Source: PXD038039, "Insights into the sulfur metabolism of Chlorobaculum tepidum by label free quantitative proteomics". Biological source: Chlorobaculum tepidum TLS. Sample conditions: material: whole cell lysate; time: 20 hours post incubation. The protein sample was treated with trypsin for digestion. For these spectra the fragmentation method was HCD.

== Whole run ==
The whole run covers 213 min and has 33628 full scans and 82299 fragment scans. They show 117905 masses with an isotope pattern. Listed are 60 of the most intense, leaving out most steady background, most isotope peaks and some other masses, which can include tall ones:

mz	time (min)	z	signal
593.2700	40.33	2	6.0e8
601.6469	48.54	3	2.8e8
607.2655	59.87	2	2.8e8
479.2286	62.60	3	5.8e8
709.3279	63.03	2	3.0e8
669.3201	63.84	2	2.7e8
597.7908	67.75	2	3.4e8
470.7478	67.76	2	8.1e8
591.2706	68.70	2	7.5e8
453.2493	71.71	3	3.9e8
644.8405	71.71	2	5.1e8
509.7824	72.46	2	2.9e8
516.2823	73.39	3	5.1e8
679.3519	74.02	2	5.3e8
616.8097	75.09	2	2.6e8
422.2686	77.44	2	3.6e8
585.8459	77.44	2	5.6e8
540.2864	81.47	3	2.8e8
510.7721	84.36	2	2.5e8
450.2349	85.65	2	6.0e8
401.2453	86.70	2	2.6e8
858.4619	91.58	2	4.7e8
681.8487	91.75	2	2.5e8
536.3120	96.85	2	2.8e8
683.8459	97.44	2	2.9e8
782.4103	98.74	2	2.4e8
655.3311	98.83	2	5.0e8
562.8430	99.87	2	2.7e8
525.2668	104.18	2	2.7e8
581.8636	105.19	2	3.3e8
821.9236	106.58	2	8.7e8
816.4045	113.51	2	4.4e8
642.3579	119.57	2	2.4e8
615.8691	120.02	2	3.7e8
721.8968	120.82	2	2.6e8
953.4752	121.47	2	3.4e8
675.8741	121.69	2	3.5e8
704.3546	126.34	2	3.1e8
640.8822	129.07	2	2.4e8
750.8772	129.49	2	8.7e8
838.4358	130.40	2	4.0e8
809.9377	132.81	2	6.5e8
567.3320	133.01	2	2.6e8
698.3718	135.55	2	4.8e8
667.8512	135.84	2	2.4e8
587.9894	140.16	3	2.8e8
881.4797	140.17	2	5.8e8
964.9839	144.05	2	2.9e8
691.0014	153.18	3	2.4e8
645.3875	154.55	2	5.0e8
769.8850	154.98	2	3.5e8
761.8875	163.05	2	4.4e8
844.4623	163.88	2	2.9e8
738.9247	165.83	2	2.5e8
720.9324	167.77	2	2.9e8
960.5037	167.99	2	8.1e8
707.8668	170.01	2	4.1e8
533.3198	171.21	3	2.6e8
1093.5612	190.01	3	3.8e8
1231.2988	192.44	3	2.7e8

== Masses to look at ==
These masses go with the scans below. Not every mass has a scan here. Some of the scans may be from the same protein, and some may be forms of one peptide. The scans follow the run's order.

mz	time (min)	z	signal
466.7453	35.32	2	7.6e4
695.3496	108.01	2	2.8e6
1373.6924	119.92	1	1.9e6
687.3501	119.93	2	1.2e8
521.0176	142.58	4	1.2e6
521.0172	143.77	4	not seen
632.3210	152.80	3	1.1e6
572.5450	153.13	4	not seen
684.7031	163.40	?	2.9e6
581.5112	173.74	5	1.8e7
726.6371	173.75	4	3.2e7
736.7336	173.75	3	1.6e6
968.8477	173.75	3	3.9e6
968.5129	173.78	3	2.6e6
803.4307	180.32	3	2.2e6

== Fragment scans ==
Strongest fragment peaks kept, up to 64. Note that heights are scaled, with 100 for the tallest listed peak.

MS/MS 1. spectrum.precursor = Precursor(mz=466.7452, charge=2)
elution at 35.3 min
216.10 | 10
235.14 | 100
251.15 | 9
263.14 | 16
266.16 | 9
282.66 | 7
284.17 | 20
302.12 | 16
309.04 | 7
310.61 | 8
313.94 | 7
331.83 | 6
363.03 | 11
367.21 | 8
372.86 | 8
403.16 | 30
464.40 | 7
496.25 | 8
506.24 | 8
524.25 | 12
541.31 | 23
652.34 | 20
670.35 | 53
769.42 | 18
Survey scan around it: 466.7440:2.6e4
Proposed sequence: YVEGSLHK (confident)
Peak labels: 235.14 [a2] | 251.15 [int LH] | 263.14 [b2] | 266.16 [y2-H2O] | 284.17 [y2] | 541.31 [y5] | 652.34 [y6-H2O] | 670.35 [y6] | 769.42 [y7]

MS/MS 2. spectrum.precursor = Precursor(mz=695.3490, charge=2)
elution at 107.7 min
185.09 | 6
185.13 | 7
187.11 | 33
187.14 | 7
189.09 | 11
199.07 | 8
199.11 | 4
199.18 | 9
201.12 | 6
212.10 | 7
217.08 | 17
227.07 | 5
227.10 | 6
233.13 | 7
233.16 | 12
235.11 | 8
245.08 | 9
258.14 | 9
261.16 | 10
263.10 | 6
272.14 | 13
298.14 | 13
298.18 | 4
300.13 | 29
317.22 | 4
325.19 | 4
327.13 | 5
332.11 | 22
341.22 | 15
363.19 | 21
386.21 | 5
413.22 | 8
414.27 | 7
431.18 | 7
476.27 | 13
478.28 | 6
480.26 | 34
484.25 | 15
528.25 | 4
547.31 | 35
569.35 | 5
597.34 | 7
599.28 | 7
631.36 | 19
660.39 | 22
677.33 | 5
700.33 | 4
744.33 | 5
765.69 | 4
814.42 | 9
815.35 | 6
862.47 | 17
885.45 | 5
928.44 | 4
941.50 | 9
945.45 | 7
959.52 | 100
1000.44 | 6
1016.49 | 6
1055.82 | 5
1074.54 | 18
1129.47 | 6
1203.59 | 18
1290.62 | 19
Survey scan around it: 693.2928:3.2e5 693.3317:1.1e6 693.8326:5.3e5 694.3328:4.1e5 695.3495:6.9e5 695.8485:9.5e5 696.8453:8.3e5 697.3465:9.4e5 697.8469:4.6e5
Proposed sequence: VSEDPW[Oxidation]IALSEK (leaning)
Peak labels: 185.13 [int IA] | 187.11 [b2] | 189.09 [int SE-CO] | 199.07 [int SE-H2O] | 201.12 [int LS] | 217.08 [int SE] | 227.07 [int ED-H2O] | 245.08 [int ED] | 258.14 [y2-H2O] | 272.14 [int PW[Oxidation]-CO] | 298.14 [b3-H2O] | 300.13 [int PW[Oxidation]] | 332.11 [int SED] | 363.19 [y3] | 413.22 [int PW[Oxidation]I] | 431.18 [b4] | 476.27 [y4] | 480.26 [y8^2+] | 484.25 [int PW[Oxidation]IA] | 528.25 [int DPW[Oxidation]I] | 547.31 [y5] | 597.34 [int PW[Oxidation]IAL] | 660.39 [y6] | 862.47 [y7] | 941.50 [y8-H2O] | 959.52 [y8] | 1074.54 [y9] | 1203.59 [y10] | 1290.62 [y11]

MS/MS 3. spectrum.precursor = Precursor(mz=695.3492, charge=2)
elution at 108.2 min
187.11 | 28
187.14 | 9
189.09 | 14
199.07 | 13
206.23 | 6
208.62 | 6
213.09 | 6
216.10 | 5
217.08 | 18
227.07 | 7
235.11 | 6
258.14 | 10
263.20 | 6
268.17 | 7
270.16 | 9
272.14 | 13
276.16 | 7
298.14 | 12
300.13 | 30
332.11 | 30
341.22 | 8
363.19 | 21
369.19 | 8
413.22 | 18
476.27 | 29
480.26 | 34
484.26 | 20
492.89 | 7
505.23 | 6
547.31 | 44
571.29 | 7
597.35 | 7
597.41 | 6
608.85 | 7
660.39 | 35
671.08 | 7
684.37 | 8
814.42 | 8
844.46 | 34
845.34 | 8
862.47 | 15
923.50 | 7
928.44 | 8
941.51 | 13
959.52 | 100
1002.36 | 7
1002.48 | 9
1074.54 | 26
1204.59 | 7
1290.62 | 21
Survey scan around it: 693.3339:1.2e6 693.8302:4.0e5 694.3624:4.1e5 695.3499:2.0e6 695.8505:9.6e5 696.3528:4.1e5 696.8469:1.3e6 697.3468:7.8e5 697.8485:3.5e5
Proposed sequence: VSEDPW[Oxidation]IALSEK (leaning)
Peak labels: 187.11 [b2] | 189.09 [int SE-CO] | 199.07 [int SE-H2O] | 213.09 [int DP] | 217.08 [int SE] | 258.14 [y2-H2O] | 272.14 [int PW[Oxidation]-CO] | 276.16 [y2] | 298.14 [b3-H2O] | 300.13 [int PW[Oxidation]] | 332.11 [int SED] | 363.19 [y3] | 413.22 [int PW[Oxidation]I] | 476.27 [y4] | 480.26 [y8^2+] | 484.26 [int PW[Oxidation]IA] | 547.31 [y5] | 660.39 [y6] | 684.37 [int PW[Oxidation]IALS] | 844.46 [y7-H2O] | 862.47 [y7] | 941.51 [y8-H2O] | 959.52 [y8] | 1074.54 [y9] | 1290.62 [y11]

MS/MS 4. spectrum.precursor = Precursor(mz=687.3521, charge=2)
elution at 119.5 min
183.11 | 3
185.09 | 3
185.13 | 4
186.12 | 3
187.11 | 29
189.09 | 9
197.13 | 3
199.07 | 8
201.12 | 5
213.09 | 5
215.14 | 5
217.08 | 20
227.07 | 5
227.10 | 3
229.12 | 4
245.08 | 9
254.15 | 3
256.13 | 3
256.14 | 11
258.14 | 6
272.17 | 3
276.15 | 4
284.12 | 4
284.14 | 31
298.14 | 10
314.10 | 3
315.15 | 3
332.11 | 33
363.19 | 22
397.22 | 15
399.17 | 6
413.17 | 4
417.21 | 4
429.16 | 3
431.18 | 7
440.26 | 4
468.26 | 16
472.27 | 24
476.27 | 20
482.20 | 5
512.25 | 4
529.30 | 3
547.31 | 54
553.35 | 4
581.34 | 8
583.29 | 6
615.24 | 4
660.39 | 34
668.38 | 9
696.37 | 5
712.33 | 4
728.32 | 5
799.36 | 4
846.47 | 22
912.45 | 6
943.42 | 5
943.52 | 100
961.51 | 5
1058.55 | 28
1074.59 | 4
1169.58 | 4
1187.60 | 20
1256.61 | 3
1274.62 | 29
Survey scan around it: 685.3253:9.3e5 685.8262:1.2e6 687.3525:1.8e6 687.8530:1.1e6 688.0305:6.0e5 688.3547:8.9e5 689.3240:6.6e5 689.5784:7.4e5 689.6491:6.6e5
Proposed sequence: VSEDPWIALSEK (confident)
Peak labels: 183.11 [int LS-H2O] | 185.09 [int DP-CO] | 185.13 [int IA] | 187.11 [b2] | 189.09 [int SE-CO] | 199.07 [int SE-H2O] | 201.12 [int LS] | 213.09 [int DP] | 217.08 [int SE] | 227.07 [int ED-H2O] | 245.08 [int ED] | 256.14 [int PW-CO] | 258.14 [y2-H2O] | 276.15 [y2] | 284.14 [int PW] | 298.14 [b3-H2O] | 314.10 [int SED-H2O] | 332.11 [int SED] | 363.19 [y3] | 397.22 [int PWI] | 399.17 [int DPW] | 413.17 [b4-H2O] | 429.16 [int SEDP] | 431.18 [b4] | 468.26 [int PWIA] | 472.27 [y8^2+] | 476.27 [y4] | 512.25 [int DPWI] | 529.30 [y5-H2O] | 547.31 [y5] | 581.34 [int PWIAL] | 660.39 [y6] | 668.38 [int PWIALS] | 846.47 [y7] | 943.52 [y8] | 1058.55 [y9] | 1169.58 [y10-H2O] | 1187.60 [y10] | 1256.61 [y11-H2O] | 1274.62 [y11]

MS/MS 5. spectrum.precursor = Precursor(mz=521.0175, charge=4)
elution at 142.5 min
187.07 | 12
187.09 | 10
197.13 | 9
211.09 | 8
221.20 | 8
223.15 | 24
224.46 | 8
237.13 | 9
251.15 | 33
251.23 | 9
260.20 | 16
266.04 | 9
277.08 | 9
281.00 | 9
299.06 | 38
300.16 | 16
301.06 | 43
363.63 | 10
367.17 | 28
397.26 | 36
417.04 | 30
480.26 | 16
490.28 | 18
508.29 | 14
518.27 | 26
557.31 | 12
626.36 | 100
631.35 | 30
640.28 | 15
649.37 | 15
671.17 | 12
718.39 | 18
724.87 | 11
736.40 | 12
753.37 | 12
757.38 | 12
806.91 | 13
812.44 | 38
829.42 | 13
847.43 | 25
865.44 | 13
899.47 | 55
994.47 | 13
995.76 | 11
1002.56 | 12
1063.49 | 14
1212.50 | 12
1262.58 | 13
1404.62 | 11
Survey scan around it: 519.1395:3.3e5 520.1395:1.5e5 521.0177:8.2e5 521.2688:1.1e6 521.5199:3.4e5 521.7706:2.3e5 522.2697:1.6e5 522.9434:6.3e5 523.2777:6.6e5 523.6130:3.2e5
Proposed sequence: GIEGLVHISEM[Oxidation]SWTQHIK (fairly confident)
Peak labels: 260.20 [y2] | 300.16 [b3] | 367.17 [int TQH] | 397.26 [y3] | 480.26 [int TQHI] | 508.29 [y4-NH3] | 518.27 [b10^2+] | 626.36 [y5] | 812.44 [y6] | 899.47 [y7] | 1262.58 [y10]

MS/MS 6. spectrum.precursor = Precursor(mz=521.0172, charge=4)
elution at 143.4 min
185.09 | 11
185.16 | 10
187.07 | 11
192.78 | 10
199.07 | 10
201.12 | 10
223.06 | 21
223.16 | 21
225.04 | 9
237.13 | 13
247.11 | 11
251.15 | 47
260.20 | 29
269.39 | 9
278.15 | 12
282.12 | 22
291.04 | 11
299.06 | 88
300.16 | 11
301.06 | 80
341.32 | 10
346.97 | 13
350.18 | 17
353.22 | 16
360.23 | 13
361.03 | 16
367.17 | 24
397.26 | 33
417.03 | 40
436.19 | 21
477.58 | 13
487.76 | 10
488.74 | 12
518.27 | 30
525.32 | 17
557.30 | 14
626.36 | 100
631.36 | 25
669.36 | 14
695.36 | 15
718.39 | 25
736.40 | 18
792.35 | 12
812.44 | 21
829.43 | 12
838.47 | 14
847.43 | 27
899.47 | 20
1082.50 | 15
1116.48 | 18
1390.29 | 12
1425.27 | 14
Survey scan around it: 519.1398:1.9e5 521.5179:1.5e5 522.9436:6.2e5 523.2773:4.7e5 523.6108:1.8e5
Same precursor as scan 5. The peaks in common include scan 5's b3, b10^2+, y2, y3, y5, y6 and y7.
Proposed sequence: GIEGLVHISEM[Oxidation]SWTQHIK (fairly confident)
Peak labels: 260.20 [y2] | 300.16 [b3] | 367.17 [int TQH] | 397.26 [y3] | 518.27 [b10^2+] | 525.32 [y4] | 626.36 [y5] | 812.44 [y6] | 899.47 [y7]

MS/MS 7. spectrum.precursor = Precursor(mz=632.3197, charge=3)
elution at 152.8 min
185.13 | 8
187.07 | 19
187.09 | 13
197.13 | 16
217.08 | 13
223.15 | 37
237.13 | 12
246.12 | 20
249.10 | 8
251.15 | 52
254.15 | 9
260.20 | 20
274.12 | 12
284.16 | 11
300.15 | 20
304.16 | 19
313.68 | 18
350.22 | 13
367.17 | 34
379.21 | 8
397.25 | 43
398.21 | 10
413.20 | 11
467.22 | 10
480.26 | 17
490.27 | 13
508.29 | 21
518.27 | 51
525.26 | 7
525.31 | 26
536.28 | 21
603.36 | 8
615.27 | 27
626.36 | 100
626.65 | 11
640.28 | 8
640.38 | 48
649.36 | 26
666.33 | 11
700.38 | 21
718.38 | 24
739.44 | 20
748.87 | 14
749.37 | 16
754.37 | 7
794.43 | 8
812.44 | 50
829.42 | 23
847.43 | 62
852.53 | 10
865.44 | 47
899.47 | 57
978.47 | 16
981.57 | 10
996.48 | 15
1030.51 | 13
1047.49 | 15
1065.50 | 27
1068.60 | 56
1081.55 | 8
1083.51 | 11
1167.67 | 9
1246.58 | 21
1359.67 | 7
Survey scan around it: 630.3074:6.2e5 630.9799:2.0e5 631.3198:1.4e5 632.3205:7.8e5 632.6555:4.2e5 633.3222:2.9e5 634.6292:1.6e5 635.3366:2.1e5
Compared with scan 6, the neutral mass is about 186.10 Da lighter. Shared peaks include scan 6's y2, y3, y4, y5, y6 and y7.
Proposed sequence: EGLVHISEMSWTQHIK (confident)
Peak labels: 187.07 [b2] | 217.08 [int SE] | 223.15 [int HI-CO] | 237.13 [int VH] | 246.12 [int SW-CO] | 251.15 [int HI] | 260.20 [y2] | 274.12 [int SW] | 300.15 [b3] | 313.68 [y5^2+] | 350.22 [int LVH] | 367.17 [int TQH] | 379.21 [int QHI] | 397.25 [y3] | 398.21 [y6-NH3^2+] | 467.22 [int HISE] | 480.26 [int TQHI] | 508.29 [y4-NH3] | 518.27 [b5-H2O] | 525.31 [y4] | 536.28 [b5] | 626.36 [y5] | 626.65 [precursor-NH3^3+] | 649.36 [b6] | 718.38 [b7-H2O] | 748.87 [y12^2+] | 749.37 [y12^2+ isotope] | 794.43 [y6-H2O] | 812.44 [y6] | 847.43 [b8-H2O] | 865.44 [b8] | 899.47 [y7] | 978.47 [b9-H2O] | 996.48 [b9] | 1030.51 [y8] | 1065.50 [b10-H2O] | 1083.51 [b10] | 1246.58 [y10] | 1359.67 [y11]

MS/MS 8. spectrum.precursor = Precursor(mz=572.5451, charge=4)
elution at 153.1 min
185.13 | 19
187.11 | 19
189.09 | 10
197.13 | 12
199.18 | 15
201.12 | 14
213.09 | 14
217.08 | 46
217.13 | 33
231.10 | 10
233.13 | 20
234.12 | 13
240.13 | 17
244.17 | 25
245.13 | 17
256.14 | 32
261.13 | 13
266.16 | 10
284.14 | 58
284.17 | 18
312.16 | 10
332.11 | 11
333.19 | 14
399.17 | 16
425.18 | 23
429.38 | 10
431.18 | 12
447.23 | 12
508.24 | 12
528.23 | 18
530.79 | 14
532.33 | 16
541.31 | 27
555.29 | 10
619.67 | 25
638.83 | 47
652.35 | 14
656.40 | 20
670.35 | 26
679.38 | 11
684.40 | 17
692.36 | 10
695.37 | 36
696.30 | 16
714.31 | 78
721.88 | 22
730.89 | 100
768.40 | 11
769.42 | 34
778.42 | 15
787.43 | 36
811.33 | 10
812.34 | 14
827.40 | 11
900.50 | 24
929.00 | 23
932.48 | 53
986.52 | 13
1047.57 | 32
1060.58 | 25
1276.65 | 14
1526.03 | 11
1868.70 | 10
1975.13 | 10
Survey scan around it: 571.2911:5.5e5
Relative to scan 4, this peptide measures about 913.46 Da heavier. The peaks in common include scan 4's b2 and b4. Moved by the same mass, divided by the ion's charge: scan 4's y3 to 1276.65 (y11 here), y8^2+ to 929.00 (y16^2+ here).
Proposed sequence: VSEDPWIALSEKYVEGSLHK (confident)
Peak labels: 185.13 [int IA] | 187.11 [b2] | 189.09 [int SE-CO] | 201.12 [int LS] | 213.09 [int DP] | 217.08 [int SE] | 256.14 [int PW-CO] | 266.16 [y2-H2O] | 284.14 [int PW] | 284.17 [y2] | 332.11 [int SED] | 399.17 [int DPW] | 431.18 [b4] | 508.24 [int SEKY] | 528.23 [b5] | 530.79 [y9^2+] | 541.31 [y5] | 619.67 [y16^3+] | 638.83 [y11^2+] | 652.35 [y6-H2O] | 670.35 [y6] | 695.37 [y12^2+] | 696.30 [b6-H2O] | 714.31 [b6] | 721.88 [y13-H2O^2+] | 730.89 [y13^2+] | 769.42 [y7] | 778.42 [y14-H2O^2+] | 787.43 [y14^2+] | 827.40 [b7] | 929.00 [y16^2+] | 932.48 [y8] | 986.52 [y17^2+] | 1060.58 [y9] | 1276.65 [y11]

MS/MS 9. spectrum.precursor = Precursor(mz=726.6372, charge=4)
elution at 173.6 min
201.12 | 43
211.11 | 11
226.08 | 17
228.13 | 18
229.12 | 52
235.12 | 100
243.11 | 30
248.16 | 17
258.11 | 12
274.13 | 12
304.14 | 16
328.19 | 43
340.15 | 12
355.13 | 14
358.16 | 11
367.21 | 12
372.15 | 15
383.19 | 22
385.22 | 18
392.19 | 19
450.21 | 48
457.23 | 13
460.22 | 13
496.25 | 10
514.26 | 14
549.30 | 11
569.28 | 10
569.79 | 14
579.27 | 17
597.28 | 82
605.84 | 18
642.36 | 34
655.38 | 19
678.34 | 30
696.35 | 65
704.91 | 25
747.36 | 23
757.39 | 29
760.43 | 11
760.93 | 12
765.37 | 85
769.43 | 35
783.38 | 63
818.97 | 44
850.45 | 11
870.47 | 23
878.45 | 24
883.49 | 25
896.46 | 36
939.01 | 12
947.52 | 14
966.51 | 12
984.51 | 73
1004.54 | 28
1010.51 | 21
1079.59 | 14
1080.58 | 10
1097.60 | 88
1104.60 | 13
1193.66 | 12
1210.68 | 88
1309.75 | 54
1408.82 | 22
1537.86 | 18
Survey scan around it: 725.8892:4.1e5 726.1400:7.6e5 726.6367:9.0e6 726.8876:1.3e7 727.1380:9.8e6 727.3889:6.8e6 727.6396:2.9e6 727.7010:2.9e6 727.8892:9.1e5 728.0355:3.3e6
Proposed sequence: HPSQFVSLNQEVEVVILNIDKEHTK (confident)
Peak labels: 201.12 [int SL] | 211.11 [int EV-H2O] | 228.13 [int LN] | 229.12 [int EV] | 235.12 [b2] | 243.11 [int NQ] | 248.16 [y2] | 258.11 [int QE] | 304.14 [b3-H2O] | 328.19 [int VEV] | 340.15 [int EVE-H2O] | 358.16 [int EVE] | 367.21 [y3-H2O] | 372.15 [int NQE] | 383.19 [b7-H2O^2+] | 385.22 [y3] | 392.19 [b7^2+] | 450.21 [b4] | 457.23 [int EVEV] | 460.22 [int PSQF] | 496.25 [y4-H2O] | 514.26 [y4] | 549.30 [y9^2+] | 569.28 [a5] | 569.79 [b10^2+] | 579.27 [b5-H2O] | 597.28 [b5] | 605.84 [y10^2+] | 642.36 [y5] | 655.38 [y11^2+] | 678.34 [b6-H2O] | 696.35 [b6] | 704.91 [y12^2+] | 757.39 [y6] | 760.43 [y13-H2O^2+] | 760.93 [y13-NH3^2+] | 765.37 [b7-H2O] | 769.43 [y13^2+] | 783.38 [b7] | 818.97 [y14^2+] | 870.47 [y7] | 878.45 [b8-H2O] | 883.49 [y15^2+] | 896.46 [b8] | 939.01 [y16-NH3^2+] | 947.52 [y16^2+] | 966.51 [y8-H2O] | 984.51 [y8] | 1004.54 [y17^2+] | 1010.51 [b9] | 1079.59 [y9-H2O] | 1080.58 [y9-NH3] | 1097.60 [y9] | 1104.60 [y19^2+] | 1193.66 [y10-NH3] | 1210.68 [y10] | 1309.75 [y11] | 1408.82 [y12] | 1537.86 [y13]

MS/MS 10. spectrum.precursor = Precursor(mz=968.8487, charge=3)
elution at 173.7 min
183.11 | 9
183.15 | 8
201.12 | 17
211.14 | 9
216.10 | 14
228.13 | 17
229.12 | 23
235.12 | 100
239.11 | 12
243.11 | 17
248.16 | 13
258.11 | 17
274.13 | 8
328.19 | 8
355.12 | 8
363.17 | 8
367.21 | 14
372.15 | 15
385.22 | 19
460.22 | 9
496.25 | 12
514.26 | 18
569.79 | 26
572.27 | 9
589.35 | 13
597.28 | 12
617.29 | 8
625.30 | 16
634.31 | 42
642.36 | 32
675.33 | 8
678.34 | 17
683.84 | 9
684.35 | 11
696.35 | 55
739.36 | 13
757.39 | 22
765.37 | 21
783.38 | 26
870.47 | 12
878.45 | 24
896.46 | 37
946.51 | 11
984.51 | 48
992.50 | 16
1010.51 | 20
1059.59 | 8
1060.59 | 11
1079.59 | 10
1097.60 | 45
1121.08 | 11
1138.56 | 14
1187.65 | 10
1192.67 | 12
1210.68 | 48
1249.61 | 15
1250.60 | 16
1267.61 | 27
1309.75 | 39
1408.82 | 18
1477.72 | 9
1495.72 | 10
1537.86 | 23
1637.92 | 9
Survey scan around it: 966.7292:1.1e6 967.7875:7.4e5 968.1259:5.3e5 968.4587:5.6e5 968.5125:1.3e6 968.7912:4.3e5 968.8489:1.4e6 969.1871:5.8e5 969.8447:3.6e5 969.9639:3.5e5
Proposed sequence: HPSQFVSLNQEVEVVILNIDKEHTK selected as M+1 (confident)
Peak labels: 183.11 [int SL-H2O] | 201.12 [int SL] | 216.10 [int SQ] | 228.13 [int LN] | 229.12 [int EV] | 235.12 [b2] | 239.11 [int HT] | 243.11 [int NQ] | 248.16 [y2] | 258.11 [int QE] | 328.19 [int VEV] | 363.17 [int SQF] | 367.21 [y3-H2O] | 372.15 [int NQE] | 385.22 [y3] | 460.22 [int PSQF] | 496.25 [y4-H2O] | 514.26 [y4] | 569.79 [b10^2+] | 597.28 [b5] | 625.30 [b11-H2O^2+] | 634.31 [b11^2+] | 642.36 [y5] | 675.33 [b12-NH3^2+] | 678.34 [b6-H2O] | 683.84 [b12^2+] | 684.35 [b12^2+ isotope] | 696.35 [b6] | 757.39 [y6] | 765.37 [b7-H2O] | 783.38 [b7] | 870.47 [y7] | 878.45 [b8-H2O] | 896.46 [b8] | 984.51 [y8] | 992.50 [b9-H2O] | 1010.51 [b9] | 1079.59 [y9-H2O] | 1097.60 [y9] | 1138.56 [b10] | 1192.67 [y10-H2O] | 1210.68 [y10] | 1249.61 [b11-H2O] | 1267.61 [b11] | 1309.75 [y11] | 1408.82 [y12] | 1477.72 [b13-H2O] | 1495.72 [b13] | 1537.86 [y13]

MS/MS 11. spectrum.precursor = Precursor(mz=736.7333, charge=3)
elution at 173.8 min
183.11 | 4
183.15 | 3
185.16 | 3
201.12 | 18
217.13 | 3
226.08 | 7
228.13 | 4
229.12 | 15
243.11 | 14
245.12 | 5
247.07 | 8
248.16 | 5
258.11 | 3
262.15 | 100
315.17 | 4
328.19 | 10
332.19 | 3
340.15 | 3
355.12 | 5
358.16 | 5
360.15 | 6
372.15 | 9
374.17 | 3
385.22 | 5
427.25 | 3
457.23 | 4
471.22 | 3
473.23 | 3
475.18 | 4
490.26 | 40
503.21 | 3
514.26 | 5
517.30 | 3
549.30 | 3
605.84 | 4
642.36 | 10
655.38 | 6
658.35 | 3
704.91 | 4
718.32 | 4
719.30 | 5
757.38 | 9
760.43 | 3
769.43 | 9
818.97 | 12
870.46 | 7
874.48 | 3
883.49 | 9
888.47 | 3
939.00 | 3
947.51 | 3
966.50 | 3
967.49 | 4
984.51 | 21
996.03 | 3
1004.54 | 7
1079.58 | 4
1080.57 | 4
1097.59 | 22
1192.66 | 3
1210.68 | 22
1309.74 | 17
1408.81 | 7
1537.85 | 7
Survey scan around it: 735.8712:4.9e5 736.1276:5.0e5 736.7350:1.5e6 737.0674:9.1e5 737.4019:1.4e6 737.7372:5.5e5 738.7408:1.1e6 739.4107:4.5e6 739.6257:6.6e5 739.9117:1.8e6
Against scan 9, this peptide measures about 695.34 Da lighter. The two peak together, so the shorter may have broken off the longer in the ion source. The peaks in common include scan 9's y12, y12^2+, y13, y13^2+, y14^2+, y15^2+, y16^2+ and y17^2+. Moved by the same mass: that scan's b8 to 201.12 (b2 here), b9 to 315.17 (b3 here).
Proposed sequence: SLNQEVEVVILNIDKEHTK (confident)
Peak labels: 183.11 [b2-H2O] | 201.12 [b2] | 228.13 [int LN] | 229.12 [int EV] | 243.11 [int NQ] | 248.16 [y2] | 258.11 [int QE] | 315.17 [b3] | 328.19 [int VEV] | 340.15 [int EVE-H2O] | 358.16 [int EVE] | 372.15 [int NQE] | 385.22 [y3] | 427.25 [int VEVV] | 457.23 [int EVEV] | 471.22 [int NQEV] | 514.26 [y4] | 549.30 [y9^2+] | 605.84 [y10^2+] | 642.36 [y5] | 655.38 [y11^2+] | 704.91 [y12^2+] | 757.38 [y6] | 760.43 [y13-H2O^2+] | 769.43 [y13^2+] | 818.97 [y14^2+] | 870.46 [y7] | 874.48 [y15-H2O^2+] | 883.49 [y15^2+] | 939.00 [y16-NH3^2+] | 947.51 [y16^2+] | 966.50 [y8-H2O] | 967.49 [y8-NH3] | 984.51 [y8] | 996.03 [y17-NH3^2+] | 1004.54 [y17^2+] | 1079.58 [y9-H2O] | 1080.57 [y9-NH3] | 1097.59 [y9] | 1192.66 [y10-H2O] | 1210.68 [y10] | 1309.74 [y11] | 1408.81 [y12] | 1537.85 [y13]

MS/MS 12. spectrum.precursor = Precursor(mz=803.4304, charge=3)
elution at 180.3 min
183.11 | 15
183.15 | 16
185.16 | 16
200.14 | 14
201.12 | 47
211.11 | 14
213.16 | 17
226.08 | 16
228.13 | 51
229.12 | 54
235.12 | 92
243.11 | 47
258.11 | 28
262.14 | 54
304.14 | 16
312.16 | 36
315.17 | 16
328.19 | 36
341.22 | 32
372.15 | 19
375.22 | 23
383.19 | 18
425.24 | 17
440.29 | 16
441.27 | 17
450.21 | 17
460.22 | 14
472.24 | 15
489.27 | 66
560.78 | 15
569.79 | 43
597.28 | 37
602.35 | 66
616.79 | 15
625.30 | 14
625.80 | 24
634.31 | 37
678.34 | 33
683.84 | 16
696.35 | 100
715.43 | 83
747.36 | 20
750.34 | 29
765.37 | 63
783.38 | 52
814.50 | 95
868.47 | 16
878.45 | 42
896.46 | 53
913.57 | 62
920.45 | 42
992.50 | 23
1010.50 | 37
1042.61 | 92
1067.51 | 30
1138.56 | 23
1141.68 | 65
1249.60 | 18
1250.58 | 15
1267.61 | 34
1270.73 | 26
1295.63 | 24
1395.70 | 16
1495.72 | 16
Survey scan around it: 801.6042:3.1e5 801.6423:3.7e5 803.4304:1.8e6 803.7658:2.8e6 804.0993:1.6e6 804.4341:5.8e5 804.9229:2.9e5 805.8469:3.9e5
Against scan 9, this peptide measures about 495.25 Da lighter. Recurring here: scan 9's b2, b4, b5, b6, b7, b8, b9 and b10^2+. Shifted by that mass: scan 9's y6 to 262.14 (y2 here), y7 to 375.22 (y3 here), y8 to 489.27 (y4 here), y9 to 602.35 (y5 here), y10 to 715.43 (y6 here).
Proposed sequence: HPSQFVSLNQEVEVVILNIDK (confident)
Peak labels: 183.11 [int SL-H2O] | 185.16 [int VI-CO] | 200.14 [int LN-CO] | 201.12 [int SL] | 211.11 [int EV-H2O] | 213.16 [int VI] | 228.13 [int LN] | 229.12 [int EV] | 235.12 [b2] | 243.11 [int NQ] | 258.11 [int QE] | 262.14 [y2] | 304.14 [b3-H2O] | 315.17 [int SLN] | 328.19 [int VEV] | 341.22 [int ILN] | 372.15 [int NQE] | 375.22 [y3] | 383.19 [b7-H2O^2+] | 440.29 [int VILN] | 441.27 [int EVVI] | 450.21 [b4] | 460.22 [int PSQF] | 472.24 [y4-NH3] | 489.27 [y4] | 560.78 [b10-H2O^2+] | 569.79 [b10^2+] | 597.28 [b5] | 602.35 [y5] | 625.30 [b11-H2O^2+] | 625.80 [b11-NH3^2+] | 634.31 [b11^2+] | 678.34 [b6-H2O] | 683.84 [b12^2+] | 696.35 [b6] | 715.43 [y6] | 765.37 [b7-H2O] | 783.38 [b7] | 814.50 [y7] | 868.47 [a8] | 878.45 [b8-H2O] | 896.46 [b8] | 913.57 [y8] | 992.50 [b9-H2O] | 1010.50 [b9] | 1042.61 [y9] | 1138.56 [b10] | 1141.68 [y10] | 1249.60 [b11-H2O] | 1250.58 [b11-NH3] | 1267.61 [b11] | 1270.73 [y11] | 1495.72 [b13]

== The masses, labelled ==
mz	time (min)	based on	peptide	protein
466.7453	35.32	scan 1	YVEGSLHK	rpsA
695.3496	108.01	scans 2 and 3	VSEDPW[Oxidation]IALSEK (uncertain)	rpsA, if the peptide is right
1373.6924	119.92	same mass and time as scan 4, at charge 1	VSEDPWIALSEK	rpsA
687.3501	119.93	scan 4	VSEDPWIALSEK	rpsA
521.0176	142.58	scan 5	GIEGLVHISEM[Oxidation]SWTQHIK	rpsA
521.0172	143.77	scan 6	GIEGLVHISEM[Oxidation]SWTQHIK	rpsA
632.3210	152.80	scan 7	EGLVHISEMSWTQHIK	rpsA
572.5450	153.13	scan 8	VSEDPWIALSEKYVEGSLHK	rpsA
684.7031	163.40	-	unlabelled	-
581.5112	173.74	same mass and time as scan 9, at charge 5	HPSQFVSLNQEVEVVILNIDKEHTK	rpsA
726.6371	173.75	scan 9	HPSQFVSLNQEVEVVILNIDKEHTK	rpsA
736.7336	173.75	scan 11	SLNQEVEVVILNIDKEHTK	rpsA
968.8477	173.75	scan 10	HPSQFVSLNQEVEVVILNIDKEHTK selected as M+1	rpsA
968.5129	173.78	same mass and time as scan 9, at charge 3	HPSQFVSLNQEVEVVILNIDKEHTK	rpsA
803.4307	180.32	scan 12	HPSQFVSLNQEVEVVILNIDK	rpsA

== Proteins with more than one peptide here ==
- Scans 1, 4, 5, 6, 7, 8, 9, 10, 11 and 12: 8 peptides of 30S ribosomal protein S1 (rpsA, Q8KFN4). These scans cover residues 290-332 and 340-359 of its 550 residues. Scans 2 and 3 may belong here too.